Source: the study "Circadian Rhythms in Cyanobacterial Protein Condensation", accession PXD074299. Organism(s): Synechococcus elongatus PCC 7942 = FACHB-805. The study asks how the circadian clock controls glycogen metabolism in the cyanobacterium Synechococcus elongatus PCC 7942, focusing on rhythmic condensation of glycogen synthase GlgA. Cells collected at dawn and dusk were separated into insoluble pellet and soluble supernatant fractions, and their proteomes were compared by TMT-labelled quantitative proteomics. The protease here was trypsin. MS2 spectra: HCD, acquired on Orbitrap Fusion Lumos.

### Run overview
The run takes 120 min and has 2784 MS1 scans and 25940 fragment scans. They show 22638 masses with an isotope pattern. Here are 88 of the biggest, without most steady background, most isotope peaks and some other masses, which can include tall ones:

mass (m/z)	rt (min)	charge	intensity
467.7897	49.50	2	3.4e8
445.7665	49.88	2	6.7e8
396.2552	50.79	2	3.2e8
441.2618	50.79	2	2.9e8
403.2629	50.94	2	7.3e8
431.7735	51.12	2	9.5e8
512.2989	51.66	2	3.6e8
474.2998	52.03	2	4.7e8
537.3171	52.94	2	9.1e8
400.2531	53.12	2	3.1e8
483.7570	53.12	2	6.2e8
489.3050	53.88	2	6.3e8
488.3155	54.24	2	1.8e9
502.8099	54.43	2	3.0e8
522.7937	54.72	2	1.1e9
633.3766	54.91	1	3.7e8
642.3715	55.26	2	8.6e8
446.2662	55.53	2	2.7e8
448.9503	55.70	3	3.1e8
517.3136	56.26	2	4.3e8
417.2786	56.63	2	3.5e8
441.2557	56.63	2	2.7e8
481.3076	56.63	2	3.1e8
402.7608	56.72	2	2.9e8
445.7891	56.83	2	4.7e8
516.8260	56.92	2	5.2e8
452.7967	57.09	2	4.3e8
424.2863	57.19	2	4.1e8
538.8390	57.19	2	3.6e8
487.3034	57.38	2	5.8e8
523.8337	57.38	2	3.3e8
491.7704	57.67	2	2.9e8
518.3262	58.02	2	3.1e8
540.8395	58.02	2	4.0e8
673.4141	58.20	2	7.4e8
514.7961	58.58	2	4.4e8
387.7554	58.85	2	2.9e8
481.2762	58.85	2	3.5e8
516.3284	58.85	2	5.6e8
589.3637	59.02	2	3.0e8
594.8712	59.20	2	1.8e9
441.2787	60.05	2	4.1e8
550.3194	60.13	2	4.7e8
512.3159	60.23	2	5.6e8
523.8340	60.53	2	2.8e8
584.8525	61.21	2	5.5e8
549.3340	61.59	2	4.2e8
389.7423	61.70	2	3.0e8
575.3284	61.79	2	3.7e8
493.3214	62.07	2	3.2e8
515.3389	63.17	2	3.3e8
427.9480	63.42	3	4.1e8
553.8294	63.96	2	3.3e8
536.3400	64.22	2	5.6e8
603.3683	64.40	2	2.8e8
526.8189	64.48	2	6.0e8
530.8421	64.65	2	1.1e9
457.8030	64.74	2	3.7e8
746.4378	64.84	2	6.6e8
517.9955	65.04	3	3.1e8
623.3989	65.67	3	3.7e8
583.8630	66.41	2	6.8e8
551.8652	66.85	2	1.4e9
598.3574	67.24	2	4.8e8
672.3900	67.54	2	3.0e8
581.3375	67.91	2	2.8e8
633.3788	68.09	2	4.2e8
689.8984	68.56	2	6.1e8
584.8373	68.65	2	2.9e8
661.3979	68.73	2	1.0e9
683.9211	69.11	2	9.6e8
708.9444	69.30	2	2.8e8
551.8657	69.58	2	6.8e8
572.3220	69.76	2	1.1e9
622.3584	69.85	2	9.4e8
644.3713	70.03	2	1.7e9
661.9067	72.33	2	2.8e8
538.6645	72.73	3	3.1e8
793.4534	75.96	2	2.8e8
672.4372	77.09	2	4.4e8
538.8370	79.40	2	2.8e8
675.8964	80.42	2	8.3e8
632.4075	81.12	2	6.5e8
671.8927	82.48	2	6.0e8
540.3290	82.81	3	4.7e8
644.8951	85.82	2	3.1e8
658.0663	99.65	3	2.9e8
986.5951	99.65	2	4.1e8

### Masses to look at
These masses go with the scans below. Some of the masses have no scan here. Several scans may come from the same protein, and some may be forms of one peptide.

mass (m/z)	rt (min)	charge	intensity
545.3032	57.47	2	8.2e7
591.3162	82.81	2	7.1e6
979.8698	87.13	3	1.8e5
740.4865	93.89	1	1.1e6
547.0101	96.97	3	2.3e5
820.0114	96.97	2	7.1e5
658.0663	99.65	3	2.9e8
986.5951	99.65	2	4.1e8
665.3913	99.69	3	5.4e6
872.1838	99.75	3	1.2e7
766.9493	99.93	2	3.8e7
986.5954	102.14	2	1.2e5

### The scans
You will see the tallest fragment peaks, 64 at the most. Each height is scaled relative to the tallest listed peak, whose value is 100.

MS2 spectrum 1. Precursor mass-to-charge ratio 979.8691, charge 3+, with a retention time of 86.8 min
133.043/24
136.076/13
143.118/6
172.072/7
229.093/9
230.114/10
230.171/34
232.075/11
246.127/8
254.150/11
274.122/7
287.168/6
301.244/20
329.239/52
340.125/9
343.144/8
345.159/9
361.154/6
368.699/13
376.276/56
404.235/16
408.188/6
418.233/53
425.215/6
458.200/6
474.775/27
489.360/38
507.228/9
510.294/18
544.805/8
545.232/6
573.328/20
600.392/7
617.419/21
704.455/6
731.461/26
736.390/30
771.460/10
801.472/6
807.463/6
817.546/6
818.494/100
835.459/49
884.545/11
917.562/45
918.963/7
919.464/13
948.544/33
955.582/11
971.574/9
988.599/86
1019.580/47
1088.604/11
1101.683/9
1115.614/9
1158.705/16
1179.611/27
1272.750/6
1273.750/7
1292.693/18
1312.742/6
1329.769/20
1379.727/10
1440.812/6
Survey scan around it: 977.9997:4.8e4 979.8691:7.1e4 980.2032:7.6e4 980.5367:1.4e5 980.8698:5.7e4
Explained peaks:
m/z 376.276: y1+ +K[+229.1629]
m/z 489.360: y2+ +L
m/z 617.419: y3+ +Q
m/z 731.461: y4+ +N
m/z 818.494: y5+ +S
m/z 917.562: y6+ +V
m/z 988.599: y7+ +A
m/z 1101.683: y8+ +I
m/z 1158.705: y9+ +G
m/z 1272.750: y10+ +N
m/z 1329.769: y11+ +G
m/z 329.239: b1+ +[+229.1629]-V
m/z 573.328: b3+ +PM[+15.9949]
m/z 736.390: b4+ +Y
m/z 835.459: b5+ +V
m/z 948.544: b6+ +L
m/z 1019.580: b7+ +A
m/z 1179.611: b8+ +C[+57.0215]
m/z 1292.693: b9+ +L
m/z 1379.727: b10+ +S
m/z 600.392: y3-NH3+
m/z 801.472: y5-NH3+
m/z 971.574: y7-NH3+
m/z 1312.742: y11-NH3+
m/z 1440.812: y12-NH3+
m/z 771.460: b5-CH4SO+
m/z 884.545: b6-CH4SO+
m/z 955.582: b7-CH4SO+
m/z 1115.614: b8-CH4SO+
m/z 301.244: a1+
m/z 807.463: a5+
m/z 172.072: internal-GN
m/z 229.093: internal-GNG
m/z 230.114: internal-TQ
m/z 232.075: internal-AC[+57.0215]
m/z 246.127: internal-C[+57.0215]L-CO
m/z 274.122: internal-C[+57.0215]L
m/z 343.144: internal-C[+57.0215]LS-H2O
m/z 345.159: internal-LAC[+57.0215]
m/z 361.154: internal-C[+57.0215]LS
m/z 507.228: internal-PM[+15.9949]YV
m/z 133.043: imm. C(cam)
m/z 136.076: imm. Y
m/z 230.171: intact tag
m/z 1273.750: y10+ isotope
Proposed peptide: [+229.1629]-VPM[+15.9949]YVLAC[+57.0215]LSTQGNGIAVSNQLK[+229.1629]
Certainty: 99%
Not ruled out: none close

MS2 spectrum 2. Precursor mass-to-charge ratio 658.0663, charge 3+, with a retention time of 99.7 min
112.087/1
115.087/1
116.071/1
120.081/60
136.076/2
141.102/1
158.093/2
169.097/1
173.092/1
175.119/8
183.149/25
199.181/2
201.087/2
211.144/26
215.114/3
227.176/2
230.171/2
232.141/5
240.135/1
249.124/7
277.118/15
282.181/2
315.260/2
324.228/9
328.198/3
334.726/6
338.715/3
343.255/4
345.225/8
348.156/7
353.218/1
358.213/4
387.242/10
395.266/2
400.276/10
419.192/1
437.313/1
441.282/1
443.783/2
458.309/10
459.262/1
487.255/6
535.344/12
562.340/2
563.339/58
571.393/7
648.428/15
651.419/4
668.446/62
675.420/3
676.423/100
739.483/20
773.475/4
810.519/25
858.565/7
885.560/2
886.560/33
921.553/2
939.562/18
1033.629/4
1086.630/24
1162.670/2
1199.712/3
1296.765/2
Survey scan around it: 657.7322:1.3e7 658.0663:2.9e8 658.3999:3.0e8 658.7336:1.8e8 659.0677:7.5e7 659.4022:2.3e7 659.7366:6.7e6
Explained peaks:
m/z 175.119: y1+ +R
m/z 232.141: y2+ +G
m/z 345.225: y3+ +I
m/z 458.309: y4+ +I
m/z 571.393: y5+ +L
m/z 668.446: y6+ +P
m/z 334.726: y6++
m/z 739.483: y7+ +A
m/z 810.519: y8+ +A
m/z 939.562: y9+ +E
m/z 1086.630: y10+ +F
m/z 1199.712: y11+ +I
m/z 1296.765: y12+ +P
m/z 343.255: b1+ +[+229.1629]-L
m/z 400.276: b2+ +G
m/z 563.339: b3+ +Y
m/z 676.423: b4+ +I
m/z 773.475: b5+ +P
m/z 886.560: b6+ +I
m/z 1033.629: b7+ +F
m/z 1162.670: b8+ +E
m/z 158.093: y1-NH3+
m/z 215.114: y2-NH3+
m/z 328.198: y3-NH3+
m/z 441.282: y4-NH3+
m/z 651.419: y6-NH3+
m/z 921.553: y9-H2O+
m/z 315.260: a1+
m/z 535.344: a3+
m/z 648.428: a4+
m/z 858.565: a6+
m/z 141.102: internal-AP-CO
m/z 169.097: internal-AP
m/z 173.092: internal-EA-CO
m/z 183.149: internal-IP-CO
m/z 199.181: internal-LI-CO
m/z 201.087: internal-EA
m/z 211.144: internal-IP
m/z 227.176: internal-LI
m/z 240.135: internal-AAP
m/z 249.124: internal-FE-CO
m/z 277.118: internal-FE
m/z 282.181: internal-APL
m/z 324.228: internal-IPI
m/z 348.156: internal-FEA
m/z 353.218: internal-AAPL
m/z 358.213: internal-PIF
m/z 395.266: internal-APLI
m/z 419.192: internal-FEAA
m/z 437.313: internal-PLII
m/z 487.255: internal-PIFE
m/z 112.087: imm. R-NH3
m/z 120.081: imm. F
m/z 136.076: imm. Y
m/z 230.171: intact tag
Proposed peptide: [+229.1629]-LGYIPIFEAAPLIIGR
Certainty: 99%
Not ruled out: none close

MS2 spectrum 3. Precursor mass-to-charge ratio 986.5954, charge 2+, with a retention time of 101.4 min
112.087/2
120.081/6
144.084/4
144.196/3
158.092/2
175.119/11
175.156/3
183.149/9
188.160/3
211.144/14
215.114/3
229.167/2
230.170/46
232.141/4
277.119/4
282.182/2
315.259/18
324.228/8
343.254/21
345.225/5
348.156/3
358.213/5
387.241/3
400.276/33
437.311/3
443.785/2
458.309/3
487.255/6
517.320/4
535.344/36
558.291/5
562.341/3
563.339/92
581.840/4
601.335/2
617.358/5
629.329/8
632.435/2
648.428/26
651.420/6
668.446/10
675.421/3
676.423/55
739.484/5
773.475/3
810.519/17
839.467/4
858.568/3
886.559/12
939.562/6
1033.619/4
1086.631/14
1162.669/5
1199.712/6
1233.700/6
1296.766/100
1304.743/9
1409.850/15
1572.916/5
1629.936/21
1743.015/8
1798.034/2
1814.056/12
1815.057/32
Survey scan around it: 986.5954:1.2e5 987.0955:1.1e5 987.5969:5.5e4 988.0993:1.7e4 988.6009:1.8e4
The same neutral mass as scan 2, at another charge, but 2 min later. Shared peaks include that scan's y4+, y6+, y7+, y8+, y9+, y10+, y11+ and y12+.
Explained peaks:
m/z 175.119: y1+ +R
m/z 232.141: y2+ +G
m/z 345.225: y3+ +I
m/z 458.309: y4+ +I
m/z 668.446: y6+ +PL
m/z 739.484: y7+ +A
m/z 810.519: y8+ +A
m/z 939.562: y9+ +E
m/z 1086.631: y10+ +F
m/z 1199.712: y11+ +I
m/z 1296.766: y12+ +P
m/z 1409.850: y13+ +I
m/z 1572.916: y14+ +Y
m/z 1629.936: y15+ +G
m/z 343.254: b1+ +[+229.1629]-L
m/z 400.276: b2+ +G
m/z 563.339: b3+ +Y
m/z 676.423: b4+ +I
m/z 773.475: b5+ +P
m/z 886.559: b6+ +I
m/z 1033.619: b7+ +F
m/z 1162.669: b8+ +E
m/z 1233.700: b9+ +A
m/z 1304.743: b10+ +A
m/z 158.092: y1-NH3+
m/z 215.114: y2-NH3+
m/z 651.420: y6-NH3+
m/z 315.259: a1+
m/z 535.344: a3+
m/z 648.428: a4+
m/z 858.568: a6+
m/z 183.149: internal-IP-CO
m/z 211.144: internal-IP
m/z 277.119: internal-FE
m/z 282.182: internal-APL
m/z 324.228: internal-IPI
m/z 348.156: internal-FEA
m/z 358.213: internal-PIF
m/z 437.311: internal-PLII
m/z 487.255: internal-PIFE
m/z 558.291: internal-PIFEA
m/z 629.329: internal-PIFEAA
m/z 112.087: imm. R-NH3
m/z 120.081: imm. F
m/z 230.170: intact tag
Proposed peptide: [+229.1629]-LGYIPIFEAAPLIIGR
Certainty: 99%
Not ruled out: none close

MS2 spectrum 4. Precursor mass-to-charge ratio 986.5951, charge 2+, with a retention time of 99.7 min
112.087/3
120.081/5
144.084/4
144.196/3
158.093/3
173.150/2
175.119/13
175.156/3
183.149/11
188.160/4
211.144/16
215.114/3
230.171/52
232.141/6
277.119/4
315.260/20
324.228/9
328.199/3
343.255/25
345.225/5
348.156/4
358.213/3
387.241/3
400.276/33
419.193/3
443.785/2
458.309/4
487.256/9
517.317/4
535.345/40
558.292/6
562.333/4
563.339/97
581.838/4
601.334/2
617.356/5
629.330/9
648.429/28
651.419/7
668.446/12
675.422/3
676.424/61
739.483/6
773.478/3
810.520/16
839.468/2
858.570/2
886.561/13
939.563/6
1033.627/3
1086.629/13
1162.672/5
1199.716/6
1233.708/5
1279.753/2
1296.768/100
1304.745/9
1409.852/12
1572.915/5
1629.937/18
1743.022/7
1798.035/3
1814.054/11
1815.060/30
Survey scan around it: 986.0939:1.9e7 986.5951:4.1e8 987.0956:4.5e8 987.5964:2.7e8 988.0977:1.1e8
The same precursor as scan 3, but 2 min earlier. Shared peaks include that scan's y8+, y9+, y10+, y11+, y12+, y13+, y14+ and y15+.
Explained peaks:
m/z 175.119: y1+ +R
m/z 232.141: y2+ +G
m/z 345.225: y3+ +I
m/z 458.309: y4+ +I
m/z 668.446: y6+ +PL
m/z 739.483: y7+ +A
m/z 810.520: y8+ +A
m/z 939.563: y9+ +E
m/z 1086.629: y10+ +F
m/z 1199.716: y11+ +I
m/z 1296.768: y12+ +P
m/z 1409.852: y13+ +I
m/z 1572.915: y14+ +Y
m/z 1629.937: y15+ +G
m/z 343.255: b1+ +[+229.1629]-L
m/z 400.276: b2+ +G
m/z 563.339: b3+ +Y
m/z 676.424: b4+ +I
m/z 773.478: b5+ +P
m/z 886.561: b6+ +I
m/z 1033.627: b7+ +F
m/z 1162.672: b8+ +E
m/z 1233.708: b9+ +A
m/z 1304.745: b10+ +A
m/z 158.093: y1-NH3+
m/z 215.114: y2-NH3+
m/z 328.199: y3-NH3+
m/z 651.419: y6-NH3+
m/z 1279.753: y12-NH3+
m/z 315.260: a1+
m/z 535.345: a3+
m/z 648.429: a4+
m/z 858.570: a6+
m/z 183.149: internal-IP-CO
m/z 211.144: internal-IP
m/z 277.119: internal-FE
m/z 324.228: internal-IPI
m/z 348.156: internal-FEA
m/z 358.213: internal-PIF
m/z 419.193: internal-FEAA
m/z 487.256: internal-PIFE
m/z 558.292: internal-PIFEA
m/z 629.330: internal-PIFEAA
m/z 112.087: imm. R-NH3
m/z 120.081: imm. F
m/z 230.171: intact tag
Proposed peptide: [+229.1629]-LGYIPIFEAAPLIIGR
Certainty: 99%
Not ruled out: none close

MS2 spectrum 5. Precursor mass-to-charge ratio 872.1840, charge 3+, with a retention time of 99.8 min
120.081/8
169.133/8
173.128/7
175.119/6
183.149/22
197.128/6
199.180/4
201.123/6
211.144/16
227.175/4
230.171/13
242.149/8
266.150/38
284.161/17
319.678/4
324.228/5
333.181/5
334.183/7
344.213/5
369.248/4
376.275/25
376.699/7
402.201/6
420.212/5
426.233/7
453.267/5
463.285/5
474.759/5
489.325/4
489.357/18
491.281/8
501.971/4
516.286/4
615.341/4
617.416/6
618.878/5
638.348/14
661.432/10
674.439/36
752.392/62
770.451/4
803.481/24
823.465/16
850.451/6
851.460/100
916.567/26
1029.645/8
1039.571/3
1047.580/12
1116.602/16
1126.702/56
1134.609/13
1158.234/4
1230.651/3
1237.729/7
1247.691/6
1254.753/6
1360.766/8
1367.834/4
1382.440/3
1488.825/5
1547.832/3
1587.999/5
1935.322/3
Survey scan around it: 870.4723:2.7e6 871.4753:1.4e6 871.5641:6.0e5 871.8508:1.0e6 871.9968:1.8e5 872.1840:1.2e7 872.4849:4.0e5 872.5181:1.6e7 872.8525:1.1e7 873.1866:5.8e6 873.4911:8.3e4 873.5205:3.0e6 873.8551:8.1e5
Explained peaks:
m/z 376.275: y1+ +K[+229.1629]
m/z 489.357: y2+ +I
m/z 617.416: y3+ +Q
m/z 674.439: y4+ +G
m/z 803.481: y5+ +E
m/z 916.567: y6+ +L
m/z 1029.645: y7+ +I
m/z 1126.702: y8+ +P
m/z 1254.753: y9+ +Q
m/z 1367.834: y10+ +L
m/z 344.213: b1+ +[+229.1629]-N
m/z 491.281: b2+ +F
m/z 638.348: b3+ +F
m/z 752.392: b4+ +N
m/z 851.460: b5+ +V
m/z 1047.580: b7+ +PV
m/z 1134.609: b8+ +S
m/z 1247.691: b9+ +I
m/z 1360.766: b10+ +L
m/z 1488.825: b11+ +Q
m/z 1237.729: y9-NH3+
m/z 618.878: y9-H2O++
m/z 1116.602: b8-H2O+
m/z 463.285: a2+
m/z 823.465: a5+
m/z 169.133: internal-VP-CO
m/z 173.128: internal-SI-CO
m/z 183.149: internal-PI-CO
m/z 197.128: internal-VP
m/z 199.180: internal-IL-CO
m/z 201.123: internal-SI
m/z 211.144: internal-PI
m/z 227.175: internal-IL
m/z 242.149: internal-LQ
m/z 266.150: internal-PVS-H2O
m/z 284.161: internal-PVS
m/z 324.228: internal-PIL
m/z 453.267: internal-PILE
m/z 120.081: imm. F
m/z 230.171: intact tag
Proposed peptide: [+229.1629]-NFFNVPVSILQPILEGQIK[+229.1629]
Certainty: 99%
Not ruled out: none close

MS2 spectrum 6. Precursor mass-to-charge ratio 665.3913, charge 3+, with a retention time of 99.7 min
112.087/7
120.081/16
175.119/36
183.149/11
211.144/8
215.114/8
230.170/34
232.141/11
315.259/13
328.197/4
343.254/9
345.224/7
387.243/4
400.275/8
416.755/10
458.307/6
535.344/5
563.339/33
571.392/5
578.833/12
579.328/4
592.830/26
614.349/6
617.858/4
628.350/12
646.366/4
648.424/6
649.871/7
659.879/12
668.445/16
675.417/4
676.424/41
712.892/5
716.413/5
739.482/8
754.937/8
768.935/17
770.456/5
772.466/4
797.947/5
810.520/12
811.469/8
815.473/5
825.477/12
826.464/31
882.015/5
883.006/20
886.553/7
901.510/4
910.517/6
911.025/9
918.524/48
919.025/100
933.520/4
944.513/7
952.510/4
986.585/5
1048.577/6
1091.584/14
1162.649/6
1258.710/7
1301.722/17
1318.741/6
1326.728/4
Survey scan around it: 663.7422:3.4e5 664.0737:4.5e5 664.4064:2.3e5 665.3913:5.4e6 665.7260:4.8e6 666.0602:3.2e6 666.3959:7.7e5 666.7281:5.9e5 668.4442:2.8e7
Against scan 2, this peptide measures about 21.98 Da heavier. The peaks in common include that scan's y1+, y2+, y3+, y4+, y5+, y6+, y7+ and y8+. Moved by the same mass: scan 2's y12+ to 1318.741.
Explained peaks:
m/z 175.119: y1+ +R
m/z 232.141: y2+ +G
m/z 345.224: y3+ +I
m/z 458.307: y4+ +I
m/z 571.392: y5+ +L
m/z 668.445: y6+ +P
m/z 739.482: y7+ +A
m/z 810.520: y8+ +A
m/z 1318.741: y12+
m/z 659.879: y12++
m/z 716.413: y13++ +I
m/z 797.947: y14++ +Y
m/z 826.464: y15++ +G
m/z 343.254: b1+ +[+229.1629]-L
m/z 400.275: b2+ +G
m/z 563.339: b3+ +Y
m/z 676.424: b4+ +I
m/z 886.553: b6+ +PI
m/z 1326.728: b10+
m/z 215.114: y2-NH3+
m/z 328.197: y3-NH3+
m/z 944.513: y9-NH3+
m/z 1091.584: y10-NH3+
m/z 1301.722: y12-NH3+
m/z 315.259: a1+
m/z 535.344: a3+
m/z 648.424: a4+
m/z 183.149: internal-IP-CO
m/z 211.144: internal-IP
m/z 112.087: imm. R-NH3
m/z 120.081: imm. F
m/z 230.170: intact tag
Proposed peptide: [+229.1629]-LGYIPIFEAAPLIIGR with a sodium ion in place of a proton (+21.982 Da); the site is not settled
Certainty: 90%
Not ruled out: none close

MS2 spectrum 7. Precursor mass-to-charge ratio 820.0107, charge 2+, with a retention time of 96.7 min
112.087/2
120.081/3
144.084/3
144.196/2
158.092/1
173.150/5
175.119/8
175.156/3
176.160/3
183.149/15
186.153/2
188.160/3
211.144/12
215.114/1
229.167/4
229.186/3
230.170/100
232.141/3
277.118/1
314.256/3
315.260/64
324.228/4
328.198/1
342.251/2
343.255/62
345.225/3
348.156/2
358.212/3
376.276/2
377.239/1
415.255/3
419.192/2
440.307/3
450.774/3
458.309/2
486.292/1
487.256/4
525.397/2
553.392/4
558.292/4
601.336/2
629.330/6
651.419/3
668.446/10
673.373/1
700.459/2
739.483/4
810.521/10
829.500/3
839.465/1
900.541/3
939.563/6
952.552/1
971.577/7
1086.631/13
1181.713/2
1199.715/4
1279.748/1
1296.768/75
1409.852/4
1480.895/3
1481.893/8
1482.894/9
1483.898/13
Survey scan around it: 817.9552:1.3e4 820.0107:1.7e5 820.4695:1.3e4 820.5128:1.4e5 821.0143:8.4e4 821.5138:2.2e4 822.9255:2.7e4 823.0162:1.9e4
Compared with scan 4, this peptide measures about 333.17 Da lighter. The peaks in common include that scan's y4+, y6+, y7+, y8+, y9+, y10+, y11+ and y12+. Shifted by that mass: scan 4's b5+ to 440.307 (b2+ here), b6+ to 553.392 (b3+ here), b7+ to 700.459 (b4+ here), b8+ to 829.500 (b5+ here), b9+ to 900.541 (b6+ here).
Explained peaks:
m/z 175.119: y1+ +R
m/z 232.141: y2+ +G
m/z 345.225: y3+ +I
m/z 458.309: y4+ +I
m/z 668.446: y6+ +PL
m/z 739.483: y7+ +A
m/z 810.521: y8+ +A
m/z 939.563: y9+ +E
m/z 1086.631: y10+ +F
m/z 1199.715: y11+ +I
m/z 1296.768: y12+ +P
m/z 343.255: b1+ +[+229.1629]-I
m/z 440.307: b2+ +P
m/z 553.392: b3+ +I
m/z 700.459: b4+ +F
m/z 829.500: b5+ +E
m/z 900.541: b6+ +A
m/z 971.577: b7+ +A
m/z 1181.713: b9+ +PL
m/z 158.092: y1-NH3+
m/z 215.114: y2-NH3+
m/z 328.198: y3-NH3+
m/z 651.419: y6-NH3+
m/z 1279.748: y12-NH3+
m/z 315.260: a1+
m/z 525.397: a3+
m/z 183.149: internal-PI-CO
m/z 211.144: internal-PI
m/z 277.118: internal-FE
m/z 324.228: internal-PLI
m/z 348.156: internal-FEA
m/z 358.212: internal-PIF
m/z 419.192: internal-FEAA
m/z 487.256: internal-PIFE
m/z 558.292: internal-PIFEA
m/z 629.330: internal-PIFEAA
m/z 112.087: imm. R-NH3
m/z 120.081: imm. F
m/z 230.170: intact tag
Proposed peptide: [+229.1629]-IPIFEAAPLIIGR
Certainty: 99%
Not ruled out: none close

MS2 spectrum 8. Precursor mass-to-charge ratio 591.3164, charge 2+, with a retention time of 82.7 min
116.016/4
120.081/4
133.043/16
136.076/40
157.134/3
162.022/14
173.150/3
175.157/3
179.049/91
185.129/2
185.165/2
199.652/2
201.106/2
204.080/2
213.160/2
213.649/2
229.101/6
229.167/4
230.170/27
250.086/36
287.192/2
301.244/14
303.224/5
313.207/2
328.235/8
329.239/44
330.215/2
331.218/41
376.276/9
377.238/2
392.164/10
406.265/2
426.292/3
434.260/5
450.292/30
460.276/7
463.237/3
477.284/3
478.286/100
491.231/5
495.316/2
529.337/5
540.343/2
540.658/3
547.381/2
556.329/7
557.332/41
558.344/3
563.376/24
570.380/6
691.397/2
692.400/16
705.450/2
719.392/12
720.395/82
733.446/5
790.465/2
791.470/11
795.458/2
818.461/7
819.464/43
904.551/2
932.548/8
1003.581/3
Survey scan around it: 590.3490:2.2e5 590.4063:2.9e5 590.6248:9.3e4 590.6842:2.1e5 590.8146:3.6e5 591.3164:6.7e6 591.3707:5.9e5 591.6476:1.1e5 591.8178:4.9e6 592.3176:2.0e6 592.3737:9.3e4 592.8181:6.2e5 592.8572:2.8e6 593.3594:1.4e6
Explained peaks:
m/z 179.049: y1+ +C[+57.0215]
m/z 250.086: y2+ +A
m/z 329.239: b1+ +[+229.1629]-V
m/z 426.292: b2+ +P
m/z 557.332: b3+ +M
m/z 720.395: b4+ +Y
m/z 819.464: b5+ +V
m/z 932.548: b6+ +L
m/z 1003.581: b7+ +A
m/z 301.244: a1+
m/z 529.337: a3+
m/z 692.400: a4+
m/z 791.470: a5+
m/z 904.551: a6+
m/z 157.134: internal-LA-CO
m/z 185.129: internal-LA
m/z 185.165: internal-VL-CO
m/z 201.106: internal-PM-CO
m/z 213.160: internal-VL
m/z 229.101: internal-PM
m/z 392.164: internal-PMY
m/z 491.231: internal-PMYV
m/z 133.043: imm. C(cam)
m/z 136.076: imm. Y
m/z 230.170: intact tag
m/z 558.344: b3+ isotope
Proposed peptide: [+229.1629]-VPMYVLAC[+57.0215]
Certainty: 99%
Not ruled out: none close

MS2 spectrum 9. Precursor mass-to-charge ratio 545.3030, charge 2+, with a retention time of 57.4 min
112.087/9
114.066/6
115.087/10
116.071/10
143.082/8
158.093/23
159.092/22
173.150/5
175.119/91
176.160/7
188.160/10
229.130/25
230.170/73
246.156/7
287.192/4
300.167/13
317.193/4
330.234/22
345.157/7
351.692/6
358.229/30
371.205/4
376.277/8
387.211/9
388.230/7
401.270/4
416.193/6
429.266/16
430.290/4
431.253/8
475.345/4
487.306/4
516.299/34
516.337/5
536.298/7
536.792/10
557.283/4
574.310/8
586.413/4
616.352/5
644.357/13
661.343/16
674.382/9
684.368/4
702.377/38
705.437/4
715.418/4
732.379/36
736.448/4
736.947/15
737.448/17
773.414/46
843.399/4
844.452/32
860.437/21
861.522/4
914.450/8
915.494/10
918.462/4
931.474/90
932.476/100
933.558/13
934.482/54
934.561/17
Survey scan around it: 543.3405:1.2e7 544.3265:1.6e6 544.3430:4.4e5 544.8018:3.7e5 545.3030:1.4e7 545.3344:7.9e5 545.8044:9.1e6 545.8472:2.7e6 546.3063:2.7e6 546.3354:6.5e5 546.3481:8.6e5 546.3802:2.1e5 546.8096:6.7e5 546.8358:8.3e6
Explained peaks:
m/z 175.119: y1+ +R
m/z 246.156: y2+ +A
m/z 317.193: y3+ +A
m/z 388.230: y4+ +A
m/z 574.310: y5+ +W
m/z 661.343: y6+ +S
m/z 732.379: y7+ +A
m/z 358.229: b1+ +[+229.1629]-Q
m/z 429.266: b2+ +A
m/z 516.299: b3+ +S
m/z 702.377: b4+ +W
m/z 773.414: b5+ +A
m/z 844.452: b6+ +A
m/z 915.494: b7+ +A
m/z 158.093: y1-NH3+
m/z 229.130: y2-NH3+
m/z 300.167: y3-NH3+
m/z 371.205: y4-NH3+
m/z 557.283: y5-NH3+
m/z 684.368: b4-H2O+
m/z 330.234: a1+
m/z 401.270: a2+
m/z 674.382: a4+
m/z 536.298: precursor-H2O++
m/z 536.792: precursor-NH3++
m/z 115.087: internal-AA-CO
m/z 143.082: internal-AA
m/z 345.157: internal-ASW
m/z 416.193: internal-ASWA
m/z 112.087: imm. R-NH3
m/z 159.092: imm. W
m/z 230.170: intact tag
Proposed peptide: [+229.1629]-QASWAAAR
Certainty: 99%
Not ruled out: none close

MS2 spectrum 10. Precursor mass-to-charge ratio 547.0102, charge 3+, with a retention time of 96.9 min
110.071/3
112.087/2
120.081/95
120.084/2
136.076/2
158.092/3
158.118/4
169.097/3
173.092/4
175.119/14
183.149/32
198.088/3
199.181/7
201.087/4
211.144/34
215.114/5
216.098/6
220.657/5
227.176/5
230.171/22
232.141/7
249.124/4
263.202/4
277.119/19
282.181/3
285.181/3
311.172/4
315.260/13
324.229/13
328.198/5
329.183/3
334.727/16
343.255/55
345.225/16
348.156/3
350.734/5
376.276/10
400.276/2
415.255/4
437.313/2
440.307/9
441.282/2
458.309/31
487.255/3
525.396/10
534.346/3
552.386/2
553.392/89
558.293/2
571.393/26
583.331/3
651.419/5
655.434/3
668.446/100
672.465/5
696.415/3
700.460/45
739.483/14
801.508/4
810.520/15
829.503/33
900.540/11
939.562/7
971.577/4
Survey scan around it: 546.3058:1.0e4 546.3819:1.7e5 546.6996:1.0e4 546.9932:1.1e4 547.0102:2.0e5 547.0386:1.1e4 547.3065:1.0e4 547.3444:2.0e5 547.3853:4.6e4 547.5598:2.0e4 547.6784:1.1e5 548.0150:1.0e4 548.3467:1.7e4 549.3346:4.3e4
The same neutral mass as scan 7, at another charge and at about the same time. Shared peaks include scan 7's y1+, y2+, y3+, y4+, y6+, y7+, y8+ and y9+.
Explained peaks:
m/z 175.119: y1+ +R
m/z 232.141: y2+ +G
m/z 345.225: y3+ +I
m/z 458.309: y4+ +I
m/z 571.393: y5+ +L
m/z 668.446: y6+ +P
m/z 334.727: y6++
m/z 739.483: y7+ +A
m/z 810.520: y8+ +A
m/z 939.562: y9+ +E
m/z 343.255: b1+ +[+229.1629]-I
m/z 440.307: b2+ +P
m/z 553.392: b3+ +I
m/z 700.460: b4+ +F
m/z 829.503: b5+ +E
m/z 900.540: b6+ +A
m/z 971.577: b7+ +A
m/z 158.092: y1-NH3+
m/z 215.114: y2-NH3+
m/z 328.198: y3-NH3+
m/z 441.282: y4-NH3+
m/z 651.419: y6-NH3+
m/z 315.260: a1+
m/z 525.396: a3+
m/z 672.465: a4+
m/z 801.508: a5+
m/z 169.097: internal-AP
m/z 173.092: internal-EA-CO
m/z 183.149: internal-PI-CO
m/z 199.181: internal-LI-CO
m/z 201.087: internal-EA
m/z 211.144: internal-PI
m/z 227.176: internal-LI
m/z 249.124: internal-FE-CO
m/z 277.119: internal-FE
m/z 282.181: internal-APL
m/z 324.229: internal-PLI
m/z 348.156: internal-FEA
m/z 437.313: internal-PLII
m/z 487.255: internal-PIFE
m/z 558.293: internal-PIFEA
m/z 112.087: imm. R-NH3
m/z 120.081: imm. F
m/z 230.171: intact tag
Proposed peptide: [+229.1629]-IPIFEAAPLIIGR
Certainty: 99%
Not ruled out: none close

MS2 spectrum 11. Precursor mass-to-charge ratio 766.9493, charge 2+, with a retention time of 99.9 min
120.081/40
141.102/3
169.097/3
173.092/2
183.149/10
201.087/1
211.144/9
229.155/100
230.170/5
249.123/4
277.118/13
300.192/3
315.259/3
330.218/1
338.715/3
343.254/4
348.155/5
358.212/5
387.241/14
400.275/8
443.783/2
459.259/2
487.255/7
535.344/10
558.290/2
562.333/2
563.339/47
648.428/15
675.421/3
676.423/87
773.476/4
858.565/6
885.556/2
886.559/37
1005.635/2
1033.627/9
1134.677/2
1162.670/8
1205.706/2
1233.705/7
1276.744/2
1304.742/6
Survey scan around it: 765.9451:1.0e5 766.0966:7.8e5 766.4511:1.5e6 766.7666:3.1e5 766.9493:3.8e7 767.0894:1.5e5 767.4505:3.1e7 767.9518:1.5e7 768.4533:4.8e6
Compared with scan 4, the neutral mass is about 439.29 Da lighter. Recurring here: that scan's b3+, b4+, b5+, b6+, b7+, b8+, b9+ and b10+. Moved by the same mass: scan 4's y6+ to 229.155 (y2+ here), y7+ to 300.192 (y3+ here).
Explained peaks:
m/z 229.155: y2+ +PL
m/z 300.192: y3+ +A
m/z 343.254: b1+ +[+229.1629]-L
m/z 400.275: b2+ +G
m/z 563.339: b3+ +Y
m/z 676.423: b4+ +I
m/z 773.476: b5+ +P
m/z 886.559: b6+ +I
m/z 1033.627: b7+ +F
m/z 1162.670: b8+ +E
m/z 1233.705: b9+ +A
m/z 1304.742: b10+ +A
m/z 211.144: y2-H2O+
m/z 315.259: a1+
m/z 535.344: a3+
m/z 648.428: a4+
m/z 858.565: a6+
m/z 1005.635: a7+
m/z 1134.677: a8+
m/z 1205.706: a9+
m/z 1276.744: a10+
m/z 141.102: internal-AP-CO
m/z 169.097: internal-AP
m/z 173.092: internal-EA-CO
m/z 201.087: internal-EA
m/z 249.123: internal-FE-CO
m/z 277.118: internal-FE
m/z 348.155: internal-FEA
m/z 358.212: internal-PIF
m/z 487.255: internal-PIFE
m/z 558.290: internal-PIFEA
m/z 120.081: imm. F
m/z 230.170: intact tag
Proposed peptide: [+229.1629]-LGYIPIFEAAPL
Certainty: 99%
Not ruled out: none close

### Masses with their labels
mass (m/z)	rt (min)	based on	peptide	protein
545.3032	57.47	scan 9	[+229.1629]-QASWAAAR	cmpA
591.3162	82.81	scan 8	[+229.1629]-VPMYVLAC[+57.0215]	cmpA
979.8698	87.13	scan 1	[+229.1629]-VPM[+15.9949]YVLAC[+57.0215]LSTQGNGIAVSNQLK[+229.1629]	cmpA
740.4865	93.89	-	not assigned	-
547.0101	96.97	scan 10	[+229.1629]-IPIFEAAPLIIGR	cmpA
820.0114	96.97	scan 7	[+229.1629]-IPIFEAAPLIIGR	cmpA
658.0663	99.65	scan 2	[+229.1629]-LGYIPIFEAAPLIIGR	cmpA
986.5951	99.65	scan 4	[+229.1629]-LGYIPIFEAAPLIIGR	cmpA
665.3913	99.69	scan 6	[+229.1629]-LGYIPIFEAAPLIIGR plus a sodium ion in place of a proton (+21.982 Da), site not determined	cmpA
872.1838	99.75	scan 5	[+229.1629]-NFFNVPVSILQPILEGQIK[+229.1629]	cmpA
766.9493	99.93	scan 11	[+229.1629]-LGYIPIFEAAPL	cmpA
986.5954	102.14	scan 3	[+229.1629]-LGYIPIFEAAPLIIGR	cmpA

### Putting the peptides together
- Scans 1, 2, 3, 4, 5, 6, 7, 8, 9, 10 and 11: 7 peptides of Bicarbonate-binding protein CmpA (cmpA, P39660). These scans cover residues 61-76, 93-100, 136-158 and 315-333 of its 450 residues.